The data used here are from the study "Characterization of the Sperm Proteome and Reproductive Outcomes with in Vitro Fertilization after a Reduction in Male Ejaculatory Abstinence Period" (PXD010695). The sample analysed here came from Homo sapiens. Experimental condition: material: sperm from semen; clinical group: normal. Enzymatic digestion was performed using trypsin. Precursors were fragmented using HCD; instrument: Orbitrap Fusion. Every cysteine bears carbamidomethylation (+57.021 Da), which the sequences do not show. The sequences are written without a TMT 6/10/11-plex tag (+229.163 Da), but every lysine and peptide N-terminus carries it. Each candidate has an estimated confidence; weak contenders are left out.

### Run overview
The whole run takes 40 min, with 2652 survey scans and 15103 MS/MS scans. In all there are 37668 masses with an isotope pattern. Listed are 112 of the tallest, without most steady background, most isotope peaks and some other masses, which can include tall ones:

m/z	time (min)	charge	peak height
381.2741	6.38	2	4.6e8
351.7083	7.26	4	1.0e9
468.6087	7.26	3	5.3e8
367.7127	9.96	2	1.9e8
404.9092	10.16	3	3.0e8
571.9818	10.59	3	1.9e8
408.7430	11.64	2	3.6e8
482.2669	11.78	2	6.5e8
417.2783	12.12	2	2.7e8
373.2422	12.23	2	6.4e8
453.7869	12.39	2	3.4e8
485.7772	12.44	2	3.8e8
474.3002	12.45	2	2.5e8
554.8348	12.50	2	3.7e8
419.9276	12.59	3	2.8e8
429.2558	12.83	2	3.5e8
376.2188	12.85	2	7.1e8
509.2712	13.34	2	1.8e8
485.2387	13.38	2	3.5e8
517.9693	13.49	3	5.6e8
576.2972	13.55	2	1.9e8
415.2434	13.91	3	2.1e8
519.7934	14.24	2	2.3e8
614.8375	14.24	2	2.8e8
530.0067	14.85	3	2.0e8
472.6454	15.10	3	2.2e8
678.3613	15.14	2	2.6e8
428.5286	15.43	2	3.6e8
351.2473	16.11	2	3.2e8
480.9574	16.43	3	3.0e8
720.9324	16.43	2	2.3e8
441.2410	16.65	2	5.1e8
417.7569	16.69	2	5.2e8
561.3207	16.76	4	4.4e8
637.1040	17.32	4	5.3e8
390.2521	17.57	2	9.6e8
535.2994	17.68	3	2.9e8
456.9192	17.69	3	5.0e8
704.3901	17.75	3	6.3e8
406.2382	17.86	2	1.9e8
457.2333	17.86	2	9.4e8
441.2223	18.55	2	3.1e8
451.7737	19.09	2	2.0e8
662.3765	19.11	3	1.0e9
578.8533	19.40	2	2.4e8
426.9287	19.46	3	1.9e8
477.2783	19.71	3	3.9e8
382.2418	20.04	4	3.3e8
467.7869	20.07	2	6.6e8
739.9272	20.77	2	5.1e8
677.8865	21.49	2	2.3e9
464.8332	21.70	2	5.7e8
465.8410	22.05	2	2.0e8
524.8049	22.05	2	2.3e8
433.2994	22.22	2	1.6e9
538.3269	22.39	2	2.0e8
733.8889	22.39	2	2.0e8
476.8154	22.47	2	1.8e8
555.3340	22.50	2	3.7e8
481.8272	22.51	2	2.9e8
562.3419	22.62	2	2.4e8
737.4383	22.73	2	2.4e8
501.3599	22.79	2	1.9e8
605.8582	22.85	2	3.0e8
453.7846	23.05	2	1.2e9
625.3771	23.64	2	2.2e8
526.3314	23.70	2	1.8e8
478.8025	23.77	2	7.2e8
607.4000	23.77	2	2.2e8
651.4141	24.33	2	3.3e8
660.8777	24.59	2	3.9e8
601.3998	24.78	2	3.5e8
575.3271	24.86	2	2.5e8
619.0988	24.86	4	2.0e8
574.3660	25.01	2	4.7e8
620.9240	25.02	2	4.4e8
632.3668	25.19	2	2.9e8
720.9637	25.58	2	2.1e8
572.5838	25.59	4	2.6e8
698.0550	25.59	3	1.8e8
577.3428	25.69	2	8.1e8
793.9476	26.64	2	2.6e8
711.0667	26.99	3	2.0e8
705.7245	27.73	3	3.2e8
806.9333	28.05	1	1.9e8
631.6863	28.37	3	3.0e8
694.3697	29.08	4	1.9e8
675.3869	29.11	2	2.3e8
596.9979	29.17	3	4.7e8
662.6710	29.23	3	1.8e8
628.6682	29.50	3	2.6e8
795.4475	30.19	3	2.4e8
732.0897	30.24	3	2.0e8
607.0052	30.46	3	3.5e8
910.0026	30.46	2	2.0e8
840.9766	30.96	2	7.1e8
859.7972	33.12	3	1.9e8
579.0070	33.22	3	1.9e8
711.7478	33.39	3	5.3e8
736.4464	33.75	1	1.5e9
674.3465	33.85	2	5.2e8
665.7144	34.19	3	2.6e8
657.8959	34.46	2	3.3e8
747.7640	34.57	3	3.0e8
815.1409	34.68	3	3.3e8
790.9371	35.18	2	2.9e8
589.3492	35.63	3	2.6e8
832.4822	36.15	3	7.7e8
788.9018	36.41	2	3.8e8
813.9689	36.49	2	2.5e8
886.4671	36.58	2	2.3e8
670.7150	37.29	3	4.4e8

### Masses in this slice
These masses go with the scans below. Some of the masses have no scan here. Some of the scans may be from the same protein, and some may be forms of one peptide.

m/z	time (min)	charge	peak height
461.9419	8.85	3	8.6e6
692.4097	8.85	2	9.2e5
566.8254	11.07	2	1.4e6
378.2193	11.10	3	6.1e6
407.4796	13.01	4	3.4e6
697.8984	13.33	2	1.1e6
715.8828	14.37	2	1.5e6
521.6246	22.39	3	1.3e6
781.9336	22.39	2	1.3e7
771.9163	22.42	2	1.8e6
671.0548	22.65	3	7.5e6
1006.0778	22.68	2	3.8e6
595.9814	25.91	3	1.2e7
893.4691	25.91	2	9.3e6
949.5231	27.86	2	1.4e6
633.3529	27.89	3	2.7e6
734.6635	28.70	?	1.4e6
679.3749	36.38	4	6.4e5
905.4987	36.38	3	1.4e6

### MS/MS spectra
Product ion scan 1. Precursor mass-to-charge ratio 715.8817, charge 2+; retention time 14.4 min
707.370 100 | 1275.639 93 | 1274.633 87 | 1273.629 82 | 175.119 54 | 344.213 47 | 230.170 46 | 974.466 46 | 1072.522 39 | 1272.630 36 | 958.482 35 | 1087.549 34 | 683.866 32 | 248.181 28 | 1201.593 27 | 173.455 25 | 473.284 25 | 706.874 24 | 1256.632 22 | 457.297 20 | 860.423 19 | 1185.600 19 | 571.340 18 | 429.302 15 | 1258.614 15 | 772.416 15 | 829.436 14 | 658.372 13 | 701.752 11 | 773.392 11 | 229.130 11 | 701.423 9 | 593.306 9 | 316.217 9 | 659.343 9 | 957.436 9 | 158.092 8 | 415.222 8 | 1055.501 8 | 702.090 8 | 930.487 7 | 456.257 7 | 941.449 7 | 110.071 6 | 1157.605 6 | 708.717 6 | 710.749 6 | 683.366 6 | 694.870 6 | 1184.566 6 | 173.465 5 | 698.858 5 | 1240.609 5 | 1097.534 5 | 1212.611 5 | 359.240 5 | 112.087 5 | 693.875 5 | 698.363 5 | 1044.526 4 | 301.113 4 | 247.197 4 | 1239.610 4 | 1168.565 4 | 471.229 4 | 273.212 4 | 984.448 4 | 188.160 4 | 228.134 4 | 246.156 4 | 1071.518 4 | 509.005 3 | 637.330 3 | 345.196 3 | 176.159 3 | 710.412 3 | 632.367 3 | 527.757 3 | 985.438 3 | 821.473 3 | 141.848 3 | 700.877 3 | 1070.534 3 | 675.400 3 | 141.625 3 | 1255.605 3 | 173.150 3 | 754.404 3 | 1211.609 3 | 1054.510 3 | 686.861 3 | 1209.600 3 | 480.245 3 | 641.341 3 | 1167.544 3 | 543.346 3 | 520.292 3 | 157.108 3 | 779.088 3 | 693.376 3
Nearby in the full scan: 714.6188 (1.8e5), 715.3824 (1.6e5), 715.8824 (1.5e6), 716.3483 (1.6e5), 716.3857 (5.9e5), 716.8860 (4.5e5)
Possible identities:
1) NINSNGENLAR: high, 99%
Protein: Fibrous sheath-interacting protein 2 (FSIP2, Q5CZC0)
What each peak is:
ion	m/z
precursor-NH3²⁺	707.370
y1	175.119
b1	344.213
tag ion	230.170
y9	974.466
b8	1072.522
b7	958.482
y10	1087.549
y4	473.284
precursor-H2O²⁺	706.874
b10	1256.632
b2	457.297
y8	860.423
b9	1185.600
b3	571.340
a2	429.302
b5	772.416
b6	829.436
b4	658.372
y7	773.392
y2-NH3	229.130
a1	316.217
y6	659.343
y9-NH3	957.436
y1-NH3	158.092
b8-NH3	1055.501
a7	930.487
y4-NH3	456.257
b7-NH3	941.449
a9	1157.605
b10-NH3 isotope	1240.609
y3	359.240
R-NH3 immonium	112.087
a8	1044.526
int. NGE	301.113
b10-NH3	1239.610
int. IN	228.134
y2	246.156
b5-H2O	754.404
b8-H2O	1054.510
b4-NH3	641.341
a3	543.346
y1-H2O	157.108

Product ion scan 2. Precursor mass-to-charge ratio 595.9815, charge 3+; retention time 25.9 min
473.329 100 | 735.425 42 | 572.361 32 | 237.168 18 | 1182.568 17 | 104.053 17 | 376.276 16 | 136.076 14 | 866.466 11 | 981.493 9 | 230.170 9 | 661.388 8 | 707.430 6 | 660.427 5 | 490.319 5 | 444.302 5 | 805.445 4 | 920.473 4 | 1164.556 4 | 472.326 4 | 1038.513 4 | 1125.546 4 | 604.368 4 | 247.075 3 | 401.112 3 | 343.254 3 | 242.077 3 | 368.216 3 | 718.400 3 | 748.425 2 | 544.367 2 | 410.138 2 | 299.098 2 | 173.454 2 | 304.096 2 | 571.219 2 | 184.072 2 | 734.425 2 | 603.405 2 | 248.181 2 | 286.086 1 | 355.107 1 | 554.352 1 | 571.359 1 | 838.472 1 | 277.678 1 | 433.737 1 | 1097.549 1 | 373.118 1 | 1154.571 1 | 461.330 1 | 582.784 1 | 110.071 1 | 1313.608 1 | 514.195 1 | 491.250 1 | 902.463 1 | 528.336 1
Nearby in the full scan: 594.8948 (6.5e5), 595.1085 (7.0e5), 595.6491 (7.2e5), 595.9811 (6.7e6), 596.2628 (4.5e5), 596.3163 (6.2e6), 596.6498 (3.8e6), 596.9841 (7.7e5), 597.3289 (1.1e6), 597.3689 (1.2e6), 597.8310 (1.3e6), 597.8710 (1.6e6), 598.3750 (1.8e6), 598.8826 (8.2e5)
Possible identities:
1) LTQYMDGSGMPK: high, 99%
Protein: Calcium/calmodulin-dependent protein kinase type II subunit delta (CAMK2D, Q13557)
What each peak is:
ion	m/z
y2	473.329
b4	735.425
b3	572.361
y2²⁺	237.168
b9	1182.568
M immonium	104.053
y1	376.276
Y immonium	136.076
b5	866.466
b6	981.493
tag ion	230.170
y4	661.388
a4	707.430
b2	444.302
y6	805.445
y7	920.473
b9-H2O	1164.556
b7	1038.513
b8	1125.546
y3	604.368
int. MD	247.075
b1	343.254
b4-NH3	718.400
y5	748.425
a3	544.367
int. YMD	410.138
int. MDG	304.096
b3-H2O	554.352
a5	838.472
a8	1097.549
a9	1154.571
b10	1313.608
y7-H2O	902.463

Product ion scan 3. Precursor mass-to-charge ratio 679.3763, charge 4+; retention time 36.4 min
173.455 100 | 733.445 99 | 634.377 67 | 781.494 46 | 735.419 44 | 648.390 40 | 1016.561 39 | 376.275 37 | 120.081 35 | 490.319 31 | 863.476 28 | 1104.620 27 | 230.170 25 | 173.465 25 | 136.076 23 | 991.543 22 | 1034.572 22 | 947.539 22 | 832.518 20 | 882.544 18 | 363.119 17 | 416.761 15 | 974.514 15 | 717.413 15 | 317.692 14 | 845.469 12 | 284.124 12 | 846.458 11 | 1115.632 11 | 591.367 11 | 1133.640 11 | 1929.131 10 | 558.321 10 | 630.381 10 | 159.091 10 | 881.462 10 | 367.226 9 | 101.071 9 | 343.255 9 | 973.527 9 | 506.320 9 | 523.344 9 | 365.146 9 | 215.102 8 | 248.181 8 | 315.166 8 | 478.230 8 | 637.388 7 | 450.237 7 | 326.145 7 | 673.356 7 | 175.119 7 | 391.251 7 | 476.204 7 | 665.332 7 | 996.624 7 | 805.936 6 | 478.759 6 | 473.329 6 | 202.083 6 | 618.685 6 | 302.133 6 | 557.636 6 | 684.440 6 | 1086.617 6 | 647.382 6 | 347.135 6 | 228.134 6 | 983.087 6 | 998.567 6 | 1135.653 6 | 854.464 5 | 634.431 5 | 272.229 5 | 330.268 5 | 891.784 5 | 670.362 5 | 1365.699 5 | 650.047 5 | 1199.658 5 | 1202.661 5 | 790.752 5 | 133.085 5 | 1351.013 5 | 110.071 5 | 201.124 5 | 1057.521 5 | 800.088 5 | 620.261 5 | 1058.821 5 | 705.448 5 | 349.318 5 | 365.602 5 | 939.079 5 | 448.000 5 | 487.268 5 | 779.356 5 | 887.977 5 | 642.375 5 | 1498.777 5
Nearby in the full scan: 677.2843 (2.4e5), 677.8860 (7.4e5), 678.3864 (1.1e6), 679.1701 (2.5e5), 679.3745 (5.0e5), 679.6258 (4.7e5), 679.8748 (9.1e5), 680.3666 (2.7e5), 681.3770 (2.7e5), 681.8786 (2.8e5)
Possible identities:
1) IYQVVDSVYSNILQQSGTNK: high, 99%
Protein: Fibrous sheath-interacting protein 2 (FSIP2, Q5CZC0)
What each peak is:
ion	m/z
b4	733.445
b3	634.377
y5	735.419
y4	648.390
b7-H2O	1016.561
y1	376.275
y2	490.319
y6	863.476
y8	1104.620
tag ion	230.170
Y immonium	136.076
y7	991.543
b7	1034.572
b6	947.539
b5	832.518
y7-NH3	974.514
y5-H2O	717.413
y6-H2O	845.469
int. VDS-H2O	284.124
y6-NH3	846.458
b8-H2O	1115.632
y3	591.367
b8	1133.640
y4-H2O	630.381
Q immonium	101.071
b1	343.255
y7-H2O	973.527
b2	506.320
int. YSN	365.146
int. VD	215.102
int. SNI	315.166
int. YSNI	478.230
int. SN	202.083
int. VDS	302.133
y8-H2O	1086.617
int. YSN-H2O	347.135
int. QV	228.134
a4	705.448
y7-H2O²⁺	487.268

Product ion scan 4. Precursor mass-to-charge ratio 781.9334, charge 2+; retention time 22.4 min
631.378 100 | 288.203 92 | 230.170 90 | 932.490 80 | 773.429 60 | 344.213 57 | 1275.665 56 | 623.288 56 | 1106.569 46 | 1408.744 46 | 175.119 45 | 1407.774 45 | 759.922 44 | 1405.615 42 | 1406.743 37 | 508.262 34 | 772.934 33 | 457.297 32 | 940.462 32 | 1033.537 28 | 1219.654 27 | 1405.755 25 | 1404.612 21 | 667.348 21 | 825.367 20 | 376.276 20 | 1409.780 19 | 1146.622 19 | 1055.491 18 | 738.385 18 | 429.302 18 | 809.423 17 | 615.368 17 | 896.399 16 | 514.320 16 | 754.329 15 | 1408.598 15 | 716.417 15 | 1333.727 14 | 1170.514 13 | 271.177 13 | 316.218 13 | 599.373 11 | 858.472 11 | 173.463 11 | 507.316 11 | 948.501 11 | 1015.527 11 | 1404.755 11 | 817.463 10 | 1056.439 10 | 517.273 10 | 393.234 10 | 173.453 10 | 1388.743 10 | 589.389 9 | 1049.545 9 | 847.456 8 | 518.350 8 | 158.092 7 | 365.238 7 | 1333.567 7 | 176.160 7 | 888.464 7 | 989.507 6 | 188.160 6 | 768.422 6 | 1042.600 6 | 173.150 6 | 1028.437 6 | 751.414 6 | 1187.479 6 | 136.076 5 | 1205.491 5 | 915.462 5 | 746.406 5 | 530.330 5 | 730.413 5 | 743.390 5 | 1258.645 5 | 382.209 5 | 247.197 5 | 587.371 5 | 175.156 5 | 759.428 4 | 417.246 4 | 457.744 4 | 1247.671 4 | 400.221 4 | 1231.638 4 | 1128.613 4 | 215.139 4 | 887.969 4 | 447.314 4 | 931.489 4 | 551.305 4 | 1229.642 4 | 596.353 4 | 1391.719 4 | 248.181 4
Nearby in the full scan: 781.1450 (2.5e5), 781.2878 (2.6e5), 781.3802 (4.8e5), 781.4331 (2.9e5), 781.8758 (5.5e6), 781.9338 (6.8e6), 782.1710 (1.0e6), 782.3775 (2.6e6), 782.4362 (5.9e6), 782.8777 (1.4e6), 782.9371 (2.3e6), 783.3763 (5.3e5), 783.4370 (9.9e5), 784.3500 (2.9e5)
Possible identities:
1) NLGTTTDTLEIR: high, 99%
Protein: Fibrous sheath-interacting protein 2 (FSIP2, Q5CZC0)
What each peak is:
ion	m/z
y5	631.378
y2	288.203
tag ion	230.170
b7	932.490
precursor-H2O²⁺ isotope	773.429
b1	344.213
b10	1275.665
y10	1106.569
y1	175.119
precursor-H2O²⁺	772.934
b2	457.297
b8	1033.537
y11	1219.654
b9	1146.622
a2	429.302
b4	615.368
b3	514.320
b5	716.417
y2-NH3	271.177
a1	316.218
y8	948.501
b8-H2O	1015.527
b6	817.463
b11	1388.743
y9	1049.545
y7	847.456
y1-NH3	158.092
b7-NH3	915.462
y6	746.406
y4	530.330
b10-NH3	1258.645
a4	587.371
y3	417.246
a10	1247.671
y3-NH3	400.221
b9-H2O	1128.613
int. TL	215.139
Another precursor seems to contribute: YDDMAACMK, 2+, precursor 781.87. Ions: y1 376.276, y2 507.316, b2 508.262, b3 623.288, y3 667.348, y4 738.385, b4 754.329, y5 809.423, b5 825.367, b6 896.399, y6 940.462, y7 1055.491, b7 1056.439, y8 1170.514, b8 1187.479

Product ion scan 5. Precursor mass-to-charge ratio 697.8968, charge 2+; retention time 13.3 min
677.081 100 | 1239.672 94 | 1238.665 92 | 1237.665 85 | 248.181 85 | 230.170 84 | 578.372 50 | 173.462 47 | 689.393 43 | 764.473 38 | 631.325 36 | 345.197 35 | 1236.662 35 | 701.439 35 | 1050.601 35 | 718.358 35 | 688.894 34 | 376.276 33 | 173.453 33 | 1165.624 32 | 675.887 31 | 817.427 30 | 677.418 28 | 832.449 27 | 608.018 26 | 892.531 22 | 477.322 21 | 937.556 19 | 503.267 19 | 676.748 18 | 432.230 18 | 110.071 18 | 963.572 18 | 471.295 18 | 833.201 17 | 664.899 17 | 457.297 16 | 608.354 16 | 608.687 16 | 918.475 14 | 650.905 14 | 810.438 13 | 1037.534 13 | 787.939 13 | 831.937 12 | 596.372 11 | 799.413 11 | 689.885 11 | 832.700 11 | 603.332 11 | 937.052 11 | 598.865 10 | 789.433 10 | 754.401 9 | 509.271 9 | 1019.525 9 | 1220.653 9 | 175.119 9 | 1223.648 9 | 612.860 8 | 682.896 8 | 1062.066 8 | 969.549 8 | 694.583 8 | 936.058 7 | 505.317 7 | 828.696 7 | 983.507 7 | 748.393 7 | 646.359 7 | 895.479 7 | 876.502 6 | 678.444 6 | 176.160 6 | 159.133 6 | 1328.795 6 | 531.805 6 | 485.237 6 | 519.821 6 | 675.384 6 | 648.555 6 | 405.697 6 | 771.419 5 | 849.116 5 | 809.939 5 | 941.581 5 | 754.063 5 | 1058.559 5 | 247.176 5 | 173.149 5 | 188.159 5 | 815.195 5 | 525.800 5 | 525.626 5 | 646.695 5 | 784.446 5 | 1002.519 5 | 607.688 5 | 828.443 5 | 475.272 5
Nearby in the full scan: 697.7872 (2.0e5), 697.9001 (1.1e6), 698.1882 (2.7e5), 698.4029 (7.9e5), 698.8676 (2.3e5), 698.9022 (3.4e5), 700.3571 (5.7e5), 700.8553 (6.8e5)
Possible identities:
1) DSAQSVTTK: high, 99%
Protein: Fibrous sheath-interacting protein 2 (FSIP2, Q5CZC0)
What each peak is:
ion	m/z
tag ion	230.170
y3	578.372
precursor-H2O²⁺ isotope	689.393
y5	764.473
b4	631.325
b1	345.197
y8	1050.601
b5	718.358
precursor-H2O²⁺	688.894
y1	376.276
b6	817.427
y6	892.531
y2	477.322
b3	503.267
b2	432.230
y7	963.572
b7	918.475
b6-H2O	799.413
a4	603.332
a6	789.433
b8	1019.525
y8²⁺	525.800
a3	475.272

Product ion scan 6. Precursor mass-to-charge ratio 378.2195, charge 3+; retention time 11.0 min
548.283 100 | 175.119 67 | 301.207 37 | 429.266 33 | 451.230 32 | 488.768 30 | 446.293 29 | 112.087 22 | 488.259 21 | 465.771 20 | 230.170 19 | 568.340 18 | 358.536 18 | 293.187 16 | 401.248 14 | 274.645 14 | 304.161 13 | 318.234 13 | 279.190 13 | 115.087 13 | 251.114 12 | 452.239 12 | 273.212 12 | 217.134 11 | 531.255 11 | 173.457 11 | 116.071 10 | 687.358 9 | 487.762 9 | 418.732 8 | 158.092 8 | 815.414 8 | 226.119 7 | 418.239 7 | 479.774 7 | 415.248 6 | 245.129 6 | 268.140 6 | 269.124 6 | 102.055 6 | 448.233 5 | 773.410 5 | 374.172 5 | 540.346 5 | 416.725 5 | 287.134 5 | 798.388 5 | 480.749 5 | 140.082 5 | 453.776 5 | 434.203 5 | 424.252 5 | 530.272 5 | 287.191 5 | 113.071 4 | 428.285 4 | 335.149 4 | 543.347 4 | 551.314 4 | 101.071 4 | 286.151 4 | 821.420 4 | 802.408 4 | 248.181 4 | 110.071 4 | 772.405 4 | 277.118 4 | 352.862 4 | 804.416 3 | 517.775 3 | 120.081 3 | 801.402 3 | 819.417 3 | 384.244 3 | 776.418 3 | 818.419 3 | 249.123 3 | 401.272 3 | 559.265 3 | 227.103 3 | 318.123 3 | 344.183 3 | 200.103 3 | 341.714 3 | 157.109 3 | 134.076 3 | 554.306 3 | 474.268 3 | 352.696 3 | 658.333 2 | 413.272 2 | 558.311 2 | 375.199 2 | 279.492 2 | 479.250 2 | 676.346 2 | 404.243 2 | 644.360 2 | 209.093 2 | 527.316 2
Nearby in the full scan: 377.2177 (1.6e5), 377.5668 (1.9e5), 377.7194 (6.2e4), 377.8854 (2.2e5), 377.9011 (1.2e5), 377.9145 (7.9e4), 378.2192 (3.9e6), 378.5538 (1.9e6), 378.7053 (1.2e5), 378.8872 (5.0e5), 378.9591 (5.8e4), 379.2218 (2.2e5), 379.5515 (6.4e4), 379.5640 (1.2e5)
Possible identities:
1) AQRPFER: high, 99%
Protein: Transport and Golgi organization protein 1 homolog (MIA3, Q5JRA6)
What each peak is:
ion	m/z
y4	548.283
y1	175.119
b1	301.207
b2	429.266
y3	451.230
R-NH3 immonium	112.087
tag ion	230.170
b3-NH3	568.340
b3²⁺	293.187
y4²⁺	274.645
y2	304.161
a1	273.212
int. PF-CO	217.134
y4-NH3	531.255
y5-NH3	687.358
y1-NH3	158.092
y6-NH3	815.414
y3²⁺	226.119
b6²⁺	479.774
b5²⁺	415.248
int. PF	245.129
E immonium	102.055
int. PFE	374.172
y6²⁺	416.725
y2-NH3	287.134
y3-NH3	434.203
y4-H2O	530.272
Q immonium	101.071
y2-H2O	286.151
int. FE	277.118
F immonium	120.081
int. FE-CO	249.123
a2	401.272
y5-NH3²⁺	344.183
b4²⁺	341.714
y1-H2O	157.109
y5²⁺	352.696

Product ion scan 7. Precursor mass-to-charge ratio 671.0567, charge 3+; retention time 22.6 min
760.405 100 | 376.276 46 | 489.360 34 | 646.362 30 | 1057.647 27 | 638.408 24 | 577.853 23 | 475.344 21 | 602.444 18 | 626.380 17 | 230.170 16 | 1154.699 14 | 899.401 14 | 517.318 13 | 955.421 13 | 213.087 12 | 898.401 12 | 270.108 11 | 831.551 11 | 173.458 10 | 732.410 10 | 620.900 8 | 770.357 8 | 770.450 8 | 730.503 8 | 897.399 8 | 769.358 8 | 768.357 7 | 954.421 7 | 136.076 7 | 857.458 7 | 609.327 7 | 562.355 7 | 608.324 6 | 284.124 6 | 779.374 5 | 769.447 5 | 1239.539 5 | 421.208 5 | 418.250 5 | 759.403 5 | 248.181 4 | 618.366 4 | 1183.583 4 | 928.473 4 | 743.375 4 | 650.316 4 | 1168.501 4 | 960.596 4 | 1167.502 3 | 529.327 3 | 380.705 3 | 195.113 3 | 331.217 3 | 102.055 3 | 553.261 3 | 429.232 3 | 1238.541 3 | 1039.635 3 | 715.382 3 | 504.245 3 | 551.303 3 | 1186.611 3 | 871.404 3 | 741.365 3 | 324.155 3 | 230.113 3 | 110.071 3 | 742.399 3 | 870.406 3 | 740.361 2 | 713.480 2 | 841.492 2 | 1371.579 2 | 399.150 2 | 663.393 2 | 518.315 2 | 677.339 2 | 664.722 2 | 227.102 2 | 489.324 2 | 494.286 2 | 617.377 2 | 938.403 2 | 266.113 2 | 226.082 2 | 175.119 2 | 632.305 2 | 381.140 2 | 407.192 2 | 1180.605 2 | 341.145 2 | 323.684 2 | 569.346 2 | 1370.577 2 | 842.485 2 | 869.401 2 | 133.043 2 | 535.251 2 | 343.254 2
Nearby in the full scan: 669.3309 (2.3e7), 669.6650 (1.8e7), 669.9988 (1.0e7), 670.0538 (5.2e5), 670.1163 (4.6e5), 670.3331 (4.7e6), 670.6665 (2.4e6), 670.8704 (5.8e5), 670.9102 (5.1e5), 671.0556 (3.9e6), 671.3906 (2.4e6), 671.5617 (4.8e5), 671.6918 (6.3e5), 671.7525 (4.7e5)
Possible identities:
1) TSVENPPPETQILK: high, 99%
Protein: Fibrous sheath-interacting protein 2 (FSIP2, Q5CZC0)
What each peak is:
ion	m/z
b5	760.405
y1	376.276
y2	489.360
b4	646.362
y7	1057.647
y8²⁺	577.853
y3	602.444
y9²⁺	626.380
tag ion	230.170
y8	1154.699
b3	517.318
y5	831.551
a5	732.410
y4	730.503
b6	857.458
int. PPPE	421.208
b2	418.250
a4	618.366
b5-NH3	743.375
int. PPPETQ	650.316
y6	960.596
y7²⁺	529.327
int. PP	195.113
b1	331.217
E immonium	102.055
int. PPETQ	553.261
y7-H2O	1039.635
int. PPE	324.155
int. TQ	230.113
b5-H2O	742.399
y4-NH3	713.480
int. PE	227.102
a3	489.324
y9-H2O²⁺	617.377
b9	1180.605
int. ENP	341.145
y8-NH3²⁺	569.346

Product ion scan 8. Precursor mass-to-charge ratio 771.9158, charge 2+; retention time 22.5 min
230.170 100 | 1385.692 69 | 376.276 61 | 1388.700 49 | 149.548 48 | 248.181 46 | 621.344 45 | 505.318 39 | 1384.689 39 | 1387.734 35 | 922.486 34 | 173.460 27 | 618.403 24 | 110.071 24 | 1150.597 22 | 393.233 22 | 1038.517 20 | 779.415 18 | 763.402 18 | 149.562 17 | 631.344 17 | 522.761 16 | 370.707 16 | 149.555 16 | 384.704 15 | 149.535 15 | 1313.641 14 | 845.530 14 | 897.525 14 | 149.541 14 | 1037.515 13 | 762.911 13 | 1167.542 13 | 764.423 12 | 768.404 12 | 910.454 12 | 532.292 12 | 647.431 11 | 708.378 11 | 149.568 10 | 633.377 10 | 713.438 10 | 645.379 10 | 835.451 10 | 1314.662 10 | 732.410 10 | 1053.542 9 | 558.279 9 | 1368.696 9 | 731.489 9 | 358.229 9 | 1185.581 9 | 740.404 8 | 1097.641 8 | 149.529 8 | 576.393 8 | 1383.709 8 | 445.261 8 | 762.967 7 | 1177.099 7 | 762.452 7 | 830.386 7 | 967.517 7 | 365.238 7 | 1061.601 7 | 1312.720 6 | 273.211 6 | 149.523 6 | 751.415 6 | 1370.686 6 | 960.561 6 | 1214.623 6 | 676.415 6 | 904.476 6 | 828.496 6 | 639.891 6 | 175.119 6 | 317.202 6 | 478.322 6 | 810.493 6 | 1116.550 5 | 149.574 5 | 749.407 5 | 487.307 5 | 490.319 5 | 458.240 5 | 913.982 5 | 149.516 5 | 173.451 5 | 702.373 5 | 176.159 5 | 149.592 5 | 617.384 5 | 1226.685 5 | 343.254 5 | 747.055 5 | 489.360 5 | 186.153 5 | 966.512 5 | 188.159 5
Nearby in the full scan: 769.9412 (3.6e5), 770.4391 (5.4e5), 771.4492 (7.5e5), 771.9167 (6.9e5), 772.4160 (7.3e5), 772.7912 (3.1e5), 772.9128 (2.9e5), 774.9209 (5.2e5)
Possible identities:
1) YLDSAMQEK: high, 99%
Protein: Chloride intracellular channel protein 3 (CLIC3, O95833)
What each peak is:
ion	m/z
tag ion	230.170
y1	376.276
b3	621.344
y2	505.318
y6	922.486
y8	1150.597
b1	393.233
b7	1038.517
b5	779.415
precursor-NH3²⁺	763.402
y7	1037.515
precursor-H2O²⁺	762.911
y4	764.423
b6	910.454
b4	708.378
y3	633.377
y5	835.451
a1	365.238
a5	751.415
y6-H2O	904.476
a2	478.322
y2-H2O	487.307

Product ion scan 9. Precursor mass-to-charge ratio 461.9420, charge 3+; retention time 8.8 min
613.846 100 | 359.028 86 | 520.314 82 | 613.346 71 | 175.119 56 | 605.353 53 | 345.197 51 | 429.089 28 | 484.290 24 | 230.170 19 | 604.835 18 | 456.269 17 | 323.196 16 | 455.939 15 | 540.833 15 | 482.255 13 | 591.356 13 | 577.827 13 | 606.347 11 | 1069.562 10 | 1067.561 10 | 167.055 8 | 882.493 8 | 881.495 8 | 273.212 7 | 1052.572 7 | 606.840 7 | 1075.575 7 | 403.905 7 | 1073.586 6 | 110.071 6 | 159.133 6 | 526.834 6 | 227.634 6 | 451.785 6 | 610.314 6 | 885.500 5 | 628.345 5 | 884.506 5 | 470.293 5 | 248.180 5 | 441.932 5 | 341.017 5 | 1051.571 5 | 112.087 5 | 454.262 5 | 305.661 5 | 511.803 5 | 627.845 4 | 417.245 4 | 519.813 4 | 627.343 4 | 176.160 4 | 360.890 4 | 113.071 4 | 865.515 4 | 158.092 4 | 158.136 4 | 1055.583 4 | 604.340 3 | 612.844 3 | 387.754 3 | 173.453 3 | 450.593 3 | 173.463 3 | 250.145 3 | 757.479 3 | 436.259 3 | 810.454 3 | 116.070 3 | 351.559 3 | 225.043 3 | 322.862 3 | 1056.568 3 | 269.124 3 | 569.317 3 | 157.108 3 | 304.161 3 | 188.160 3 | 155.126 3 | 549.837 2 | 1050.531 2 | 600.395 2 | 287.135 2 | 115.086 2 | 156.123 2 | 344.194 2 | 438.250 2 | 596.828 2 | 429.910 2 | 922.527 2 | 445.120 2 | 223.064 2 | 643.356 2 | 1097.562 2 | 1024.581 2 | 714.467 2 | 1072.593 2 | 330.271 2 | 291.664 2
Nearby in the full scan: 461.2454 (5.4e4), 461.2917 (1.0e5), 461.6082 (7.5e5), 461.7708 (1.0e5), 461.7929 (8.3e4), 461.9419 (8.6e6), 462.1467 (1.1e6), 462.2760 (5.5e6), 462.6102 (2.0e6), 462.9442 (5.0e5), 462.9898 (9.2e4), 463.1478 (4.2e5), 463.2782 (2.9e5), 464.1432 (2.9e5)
Possible identities:
1) DHQKLER: high, 99%
Protein: Calcium/calmodulin-dependent protein kinase type II subunit delta (CAMK2D, Q13557) (or a close relative)
What each peak is:
ion	m/z
y6²⁺	520.314
y1	175.119
b6²⁺	605.353
b1	345.197
b4²⁺	484.290
tag ion	230.170
precursor-NH3³⁺	456.269
precursor-H2O³⁺	455.939
b5²⁺	540.833
b2	482.255
H immonium	110.071
y5²⁺	451.785
b3	610.314
R-NH3 immonium	112.087
a2	454.262
b3²⁺	305.661
y6-NH3²⁺	511.803
y3	417.245
y1-NH3	158.092
y4²⁺	387.754
y4-NH3	757.479
y1-H2O	157.108
y2	304.161
int. KLE	600.395
y2-NH3	287.135

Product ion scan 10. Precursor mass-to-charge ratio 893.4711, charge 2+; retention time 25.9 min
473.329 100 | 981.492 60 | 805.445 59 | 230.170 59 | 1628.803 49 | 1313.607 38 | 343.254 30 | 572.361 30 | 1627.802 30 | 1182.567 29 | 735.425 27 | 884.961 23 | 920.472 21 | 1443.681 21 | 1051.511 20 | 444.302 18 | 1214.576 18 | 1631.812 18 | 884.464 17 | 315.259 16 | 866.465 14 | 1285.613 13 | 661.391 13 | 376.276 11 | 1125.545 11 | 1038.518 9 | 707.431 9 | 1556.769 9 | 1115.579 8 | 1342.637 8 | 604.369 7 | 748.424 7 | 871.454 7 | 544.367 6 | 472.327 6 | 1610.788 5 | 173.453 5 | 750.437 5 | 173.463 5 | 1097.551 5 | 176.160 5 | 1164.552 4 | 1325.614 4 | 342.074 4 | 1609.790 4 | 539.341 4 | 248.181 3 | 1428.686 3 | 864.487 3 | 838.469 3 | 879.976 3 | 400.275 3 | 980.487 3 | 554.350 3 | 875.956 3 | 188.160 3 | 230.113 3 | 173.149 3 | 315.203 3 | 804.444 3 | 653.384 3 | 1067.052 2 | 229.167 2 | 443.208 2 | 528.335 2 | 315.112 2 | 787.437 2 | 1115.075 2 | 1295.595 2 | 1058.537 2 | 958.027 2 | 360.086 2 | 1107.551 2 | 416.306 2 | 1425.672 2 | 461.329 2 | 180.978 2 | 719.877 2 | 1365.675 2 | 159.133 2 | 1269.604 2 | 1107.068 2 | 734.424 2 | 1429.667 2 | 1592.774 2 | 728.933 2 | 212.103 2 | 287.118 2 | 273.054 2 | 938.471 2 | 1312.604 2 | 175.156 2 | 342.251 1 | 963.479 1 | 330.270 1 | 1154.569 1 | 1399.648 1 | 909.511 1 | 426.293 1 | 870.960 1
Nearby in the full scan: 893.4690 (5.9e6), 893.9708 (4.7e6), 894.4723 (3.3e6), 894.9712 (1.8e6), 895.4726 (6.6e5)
The same neutral mass as scan 2, in a different charge state and at about the same time. Shared peaks include scan 2's b10, y1, y2, y3, y4, y5, y6 and y7.
Possible identities:
1) LTQYMDGSGMPK: high, 99%
Protein: Calcium/calmodulin-dependent protein kinase type II subunit delta (CAMK2D, Q13557)
What each peak is:
ion	m/z
y2	473.329
b6	981.492
y6	805.445
tag ion	230.170
b10	1313.607
b1	343.254
b3	572.361
b9	1182.567
b4	735.425
precursor-NH3²⁺	884.961
y7	920.472
y11	1443.681
y8	1051.511
b2	444.302
y9	1214.576
precursor-H2O²⁺	884.464
a1	315.259
b5	866.465
a10	1285.613
y4	661.391
y1	376.276
b8	1125.545
b7	1038.518
a4	707.431
y10	1342.637
y3	604.369
y5	748.424
a3	544.367
a8	1097.551
b9-H2O	1164.552
y10-NH3	1325.614
a5	838.469
b3-H2O	554.350
int. TQ	230.113
y6-H2O	787.437
b10-H2O	1295.595
a2	416.306
y11-H2O	1425.672
int. TQ-H2O	212.103
b6-H2O	963.479
a9	1154.569
b2-H2O	426.293

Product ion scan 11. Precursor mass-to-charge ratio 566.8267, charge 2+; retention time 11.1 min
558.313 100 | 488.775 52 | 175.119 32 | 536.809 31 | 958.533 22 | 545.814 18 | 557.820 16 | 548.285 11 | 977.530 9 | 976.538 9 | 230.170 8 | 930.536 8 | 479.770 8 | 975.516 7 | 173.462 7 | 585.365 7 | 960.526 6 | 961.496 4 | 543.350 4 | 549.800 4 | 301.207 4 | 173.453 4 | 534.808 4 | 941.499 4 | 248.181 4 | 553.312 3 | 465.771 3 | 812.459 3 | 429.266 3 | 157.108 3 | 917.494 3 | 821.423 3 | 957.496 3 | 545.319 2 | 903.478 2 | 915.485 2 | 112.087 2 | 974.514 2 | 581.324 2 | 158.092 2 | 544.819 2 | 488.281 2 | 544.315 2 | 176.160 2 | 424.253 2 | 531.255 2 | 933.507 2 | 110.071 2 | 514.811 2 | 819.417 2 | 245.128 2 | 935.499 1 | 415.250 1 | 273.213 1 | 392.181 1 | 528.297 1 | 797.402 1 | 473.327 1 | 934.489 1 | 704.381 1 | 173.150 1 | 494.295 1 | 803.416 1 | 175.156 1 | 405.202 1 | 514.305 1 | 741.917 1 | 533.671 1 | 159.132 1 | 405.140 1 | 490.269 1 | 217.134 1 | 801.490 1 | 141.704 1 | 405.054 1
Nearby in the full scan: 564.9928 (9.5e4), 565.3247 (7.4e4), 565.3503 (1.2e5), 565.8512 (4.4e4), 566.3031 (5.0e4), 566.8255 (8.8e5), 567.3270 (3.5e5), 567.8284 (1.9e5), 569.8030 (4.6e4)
Same neutral mass as scan 6, at another charge and at about the same time. The peaks in common include scan 6's b1, b2, b5²⁺, b6²⁺, y1 and y4.
Possible identities:
1) AQRPFER: fairly high, 90%
Protein: Transport and Golgi organization protein 1 homolog (MIA3, Q5JRA6)
What each peak is:
ion	m/z
precursor-NH3²⁺	558.313
y1	175.119
b6	958.533
precursor-H2O²⁺	557.820
y4	548.285
tag ion	230.170
a6	930.536
b6²⁺	479.770
b3	585.365
b1	301.207
b6-NH3	941.499
b5-NH3	812.459
b2	429.266
y1-H2O	157.108
R-NH3 immonium	112.087
y1-NH3	158.092
y4-NH3	531.255
int. PF	245.128
b5²⁺	415.250
a1	273.213
y5	704.381
int. PF-CO	217.134

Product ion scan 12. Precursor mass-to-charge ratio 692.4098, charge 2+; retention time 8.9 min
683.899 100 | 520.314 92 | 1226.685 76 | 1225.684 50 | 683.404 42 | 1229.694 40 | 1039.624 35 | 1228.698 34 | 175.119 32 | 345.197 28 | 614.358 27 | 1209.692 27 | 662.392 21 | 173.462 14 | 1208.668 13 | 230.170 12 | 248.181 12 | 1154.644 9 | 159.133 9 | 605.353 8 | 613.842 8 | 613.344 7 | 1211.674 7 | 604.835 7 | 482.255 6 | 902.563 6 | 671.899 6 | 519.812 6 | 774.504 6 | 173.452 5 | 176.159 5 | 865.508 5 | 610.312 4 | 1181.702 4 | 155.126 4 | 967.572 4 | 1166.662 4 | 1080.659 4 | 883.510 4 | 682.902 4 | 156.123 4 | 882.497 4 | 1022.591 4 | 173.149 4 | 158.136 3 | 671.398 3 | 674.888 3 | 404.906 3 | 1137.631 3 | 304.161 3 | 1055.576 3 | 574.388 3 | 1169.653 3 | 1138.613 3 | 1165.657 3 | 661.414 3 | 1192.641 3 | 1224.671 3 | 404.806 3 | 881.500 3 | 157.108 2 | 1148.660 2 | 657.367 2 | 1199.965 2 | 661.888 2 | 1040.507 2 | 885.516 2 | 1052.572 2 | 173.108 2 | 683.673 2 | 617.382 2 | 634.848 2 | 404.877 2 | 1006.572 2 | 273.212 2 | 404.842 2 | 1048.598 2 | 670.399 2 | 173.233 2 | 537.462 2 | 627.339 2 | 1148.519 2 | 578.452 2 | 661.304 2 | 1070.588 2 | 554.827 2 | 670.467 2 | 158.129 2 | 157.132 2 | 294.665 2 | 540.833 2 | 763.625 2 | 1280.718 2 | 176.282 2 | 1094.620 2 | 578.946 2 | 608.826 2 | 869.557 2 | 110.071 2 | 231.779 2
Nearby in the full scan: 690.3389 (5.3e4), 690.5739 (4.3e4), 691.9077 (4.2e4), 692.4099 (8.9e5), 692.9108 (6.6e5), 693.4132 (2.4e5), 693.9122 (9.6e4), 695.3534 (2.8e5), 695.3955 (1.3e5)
The same neutral mass as scan 9, in a different charge state and at about the same time. Shared peaks include scan 9's b1, b2, b3, b5²⁺, b6²⁺, y1, y2 and y6²⁺.
Possible identities:
1) DHQKLER: high, 99%
Protein: Calcium/calmodulin-dependent protein kinase type II subunit delta (CAMK2D, Q13557) (or a close relative)
What each peak is:
ion	m/z
precursor-NH3²⁺	683.899
y6²⁺	520.314
precursor-H2O²⁺	683.404
y6	1039.624
y1	175.119
b1	345.197
b6	1209.692
tag ion	230.170
b6²⁺	605.353
b2	482.255
y5	902.563
y4	774.504
b3	610.312
a6	1181.702
b4	967.572
b5	1080.659
y6-NH3	1022.591
y2	304.161
y1-H2O	157.108
b5²⁺	540.833
H immonium	110.071

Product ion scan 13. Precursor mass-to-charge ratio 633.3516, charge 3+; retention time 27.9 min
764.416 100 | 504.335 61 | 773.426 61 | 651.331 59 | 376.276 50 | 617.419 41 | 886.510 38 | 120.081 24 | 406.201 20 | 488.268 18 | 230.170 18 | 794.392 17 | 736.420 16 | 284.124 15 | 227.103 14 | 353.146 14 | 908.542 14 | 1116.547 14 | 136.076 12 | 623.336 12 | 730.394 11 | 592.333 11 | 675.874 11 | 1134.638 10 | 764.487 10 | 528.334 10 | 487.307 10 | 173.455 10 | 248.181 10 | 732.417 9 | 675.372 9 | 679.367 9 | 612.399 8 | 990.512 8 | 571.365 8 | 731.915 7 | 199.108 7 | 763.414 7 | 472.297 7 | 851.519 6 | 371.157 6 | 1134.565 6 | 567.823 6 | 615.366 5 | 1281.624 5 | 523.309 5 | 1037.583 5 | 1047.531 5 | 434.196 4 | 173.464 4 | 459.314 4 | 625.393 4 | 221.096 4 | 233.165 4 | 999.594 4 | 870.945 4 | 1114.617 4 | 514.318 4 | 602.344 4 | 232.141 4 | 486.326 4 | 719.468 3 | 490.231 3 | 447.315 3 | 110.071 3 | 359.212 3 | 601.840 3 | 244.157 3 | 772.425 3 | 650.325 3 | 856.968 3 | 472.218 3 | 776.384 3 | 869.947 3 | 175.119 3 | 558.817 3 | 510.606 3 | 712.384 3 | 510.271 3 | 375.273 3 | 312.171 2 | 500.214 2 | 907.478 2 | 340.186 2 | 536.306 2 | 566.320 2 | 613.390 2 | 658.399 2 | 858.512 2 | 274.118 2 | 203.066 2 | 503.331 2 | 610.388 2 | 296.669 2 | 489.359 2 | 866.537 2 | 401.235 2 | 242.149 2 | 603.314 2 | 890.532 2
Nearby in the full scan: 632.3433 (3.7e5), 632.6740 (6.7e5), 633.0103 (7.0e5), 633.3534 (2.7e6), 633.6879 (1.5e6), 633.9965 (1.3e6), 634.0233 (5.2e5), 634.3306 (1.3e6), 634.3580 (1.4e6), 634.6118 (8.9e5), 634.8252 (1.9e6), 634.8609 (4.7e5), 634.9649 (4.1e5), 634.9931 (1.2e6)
Possible identities:
1) GNSYLPEGSFLQK: high, 99%
Protein: Fibrous sheath-interacting protein 2 (FSIP2, Q5CZC0)
What each peak is:
ion	m/z
b5	764.416
y2	504.335
b4	651.331
y1	376.276
y3	617.419
F immonium	120.081
b3	488.268
tag ion	230.170
a5	736.420
int. PEG	284.124
int. PE	227.103
y6	908.542
b9-H2O	1116.547
Y immonium	136.076
a4	623.336
y8	1134.638
y4	764.487
y2-NH3	487.307
b7	990.512
int. PE-CO	199.108
y5	851.519
int. PEGS	371.157
b9	1134.565
y8²⁺	567.823
b10	1281.624
y7	1037.583
b8	1047.531
y2-H2O	486.326
y2-NH3²⁺	244.157
y8-H2O²⁺	558.817
int. LPE	340.186
b2	401.235
int. LQ	242.149
y6-H2O	890.532

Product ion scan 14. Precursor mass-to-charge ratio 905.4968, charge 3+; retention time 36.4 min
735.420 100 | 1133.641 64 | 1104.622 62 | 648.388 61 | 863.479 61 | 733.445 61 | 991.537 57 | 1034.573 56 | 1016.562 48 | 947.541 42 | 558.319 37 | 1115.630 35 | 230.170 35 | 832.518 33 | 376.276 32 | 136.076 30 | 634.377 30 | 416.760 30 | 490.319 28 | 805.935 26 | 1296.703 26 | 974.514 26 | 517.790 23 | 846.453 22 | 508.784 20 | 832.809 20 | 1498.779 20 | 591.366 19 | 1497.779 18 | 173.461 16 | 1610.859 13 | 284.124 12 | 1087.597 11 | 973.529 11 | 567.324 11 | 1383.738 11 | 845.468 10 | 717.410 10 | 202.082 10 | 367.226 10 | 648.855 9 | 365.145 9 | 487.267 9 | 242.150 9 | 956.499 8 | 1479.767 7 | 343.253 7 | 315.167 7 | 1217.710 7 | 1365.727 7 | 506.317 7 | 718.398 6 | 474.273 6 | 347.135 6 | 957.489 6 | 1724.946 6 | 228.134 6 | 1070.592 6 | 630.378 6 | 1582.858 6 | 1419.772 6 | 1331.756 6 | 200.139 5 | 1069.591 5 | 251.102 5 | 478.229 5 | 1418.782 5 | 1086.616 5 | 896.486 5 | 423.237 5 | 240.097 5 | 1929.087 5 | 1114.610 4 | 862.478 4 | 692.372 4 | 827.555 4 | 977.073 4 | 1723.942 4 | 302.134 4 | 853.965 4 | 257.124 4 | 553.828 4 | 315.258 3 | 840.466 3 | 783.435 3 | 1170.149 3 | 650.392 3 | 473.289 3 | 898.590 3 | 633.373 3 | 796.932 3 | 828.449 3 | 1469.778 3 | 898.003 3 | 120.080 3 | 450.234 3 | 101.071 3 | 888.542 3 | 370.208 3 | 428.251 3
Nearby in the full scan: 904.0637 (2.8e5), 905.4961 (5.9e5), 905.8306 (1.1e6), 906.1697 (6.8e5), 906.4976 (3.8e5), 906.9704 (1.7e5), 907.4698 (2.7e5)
The same neutral mass as scan 3, in a different charge state and at about the same time. Shared peaks include scan 3's y1, y2, y3, y4, y5, y6, y7 and y8.
Possible identities:
1) IYQVVDSVYSNILQQSGTNK: high, 99%
Protein: Fibrous sheath-interacting protein 2 (FSIP2, Q5CZC0)
What each peak is:
ion	m/z
y5	735.420
b8	1133.641
y8	1104.622
y4	648.388
y6	863.479
b4	733.445
y7	991.537
b7	1034.573
b7-H2O	1016.562
b6	947.541
b8-H2O	1115.630
tag ion	230.170
b5	832.518
y1	376.276
Y immonium	136.076
b3	634.377
y2	490.319
b9	1296.703
y7-NH3	974.514
y6-NH3	846.453
b11 isotope	1498.779
y3	591.366
b11	1497.779
b12	1610.859
int. VDS-H2O	284.124
y8-NH3	1087.597
y7-H2O	973.529
b10	1383.738
y6-H2O	845.468
y5-H2O	717.410
int. SN	202.082
int. YSN	365.145
y7-H2O²⁺	487.267
int. LQ	242.150
b11-H2O	1479.767
b1	343.253
int. SNI	315.167
y9	1217.710
b10-H2O	1365.727
b2	506.317
y5-NH3	718.398
int. YSN-H2O	347.135
b13 isotope	1724.946
int. QV	228.134
y4-H2O	630.378
y10	1331.756
int. QV-CO	200.139
int. YS	251.102
int. YSNI	478.229
y11	1418.782
y8-H2O	1086.616
y6-H2O²⁺	423.237
b13	1723.942
int. VDS	302.134
int. QQ	257.124
a1	315.258
y2-NH3	473.289
a11	1469.778
Q immonium	101.071
int. LQQ	370.208
int. SNIL	428.251

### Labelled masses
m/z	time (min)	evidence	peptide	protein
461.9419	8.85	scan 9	DHQKLER	CAMK2D (or a close relative)
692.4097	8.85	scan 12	DHQKLER	CAMK2D (or a close relative)
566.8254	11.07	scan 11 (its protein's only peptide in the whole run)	AQRPFER	MIA3 (rests on one peptide)
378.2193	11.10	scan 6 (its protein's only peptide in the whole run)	AQRPFER	MIA3 (rests on one peptide)
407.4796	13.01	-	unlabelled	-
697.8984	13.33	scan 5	DSAQSVTTK	FSIP2
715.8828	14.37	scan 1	NINSNGENLAR	FSIP2
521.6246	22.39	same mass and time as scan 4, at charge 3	NLGTTTDTLEIR	FSIP2
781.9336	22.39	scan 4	NLGTTTDTLEIR	FSIP2
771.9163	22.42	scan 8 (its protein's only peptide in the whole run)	YLDSAMQEK	CLIC3 (rests on one peptide)
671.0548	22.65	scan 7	TSVENPPPETQILK	FSIP2
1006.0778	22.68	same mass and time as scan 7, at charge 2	TSVENPPPETQILK	FSIP2
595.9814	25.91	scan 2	LTQYMDGSGMPK	CAMK2D
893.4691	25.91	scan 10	LTQYMDGSGMPK	CAMK2D
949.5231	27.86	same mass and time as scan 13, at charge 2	GNSYLPEGSFLQK	FSIP2
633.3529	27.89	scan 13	GNSYLPEGSFLQK	FSIP2
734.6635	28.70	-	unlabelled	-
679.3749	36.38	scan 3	IYQVVDSVYSNILQQSGTNK	FSIP2
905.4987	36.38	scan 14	IYQVVDSVYSNILQQSGTNK	FSIP2

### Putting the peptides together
- Scans 1, 3, 4, 5, 7, 13 and 14: 6 peptides of Fibrous sheath-interacting protein 2 (FSIP2, Q5CZC0). These scans cover residues 1667-1680, 3260-3272, 5637-5648, 5724-5732, 5937-5947 and 6418-6437 of its 6907 residues.
- Scans 2, 9, 10 and 12: 2 peptides of Calcium/calmodulin-dependent protein kinase type II subunit delta (CAMK2D, Q13557). These scans cover residues 54-60 and 434-445 of its 499 residues. 1 of the peptides could also come from a close relative.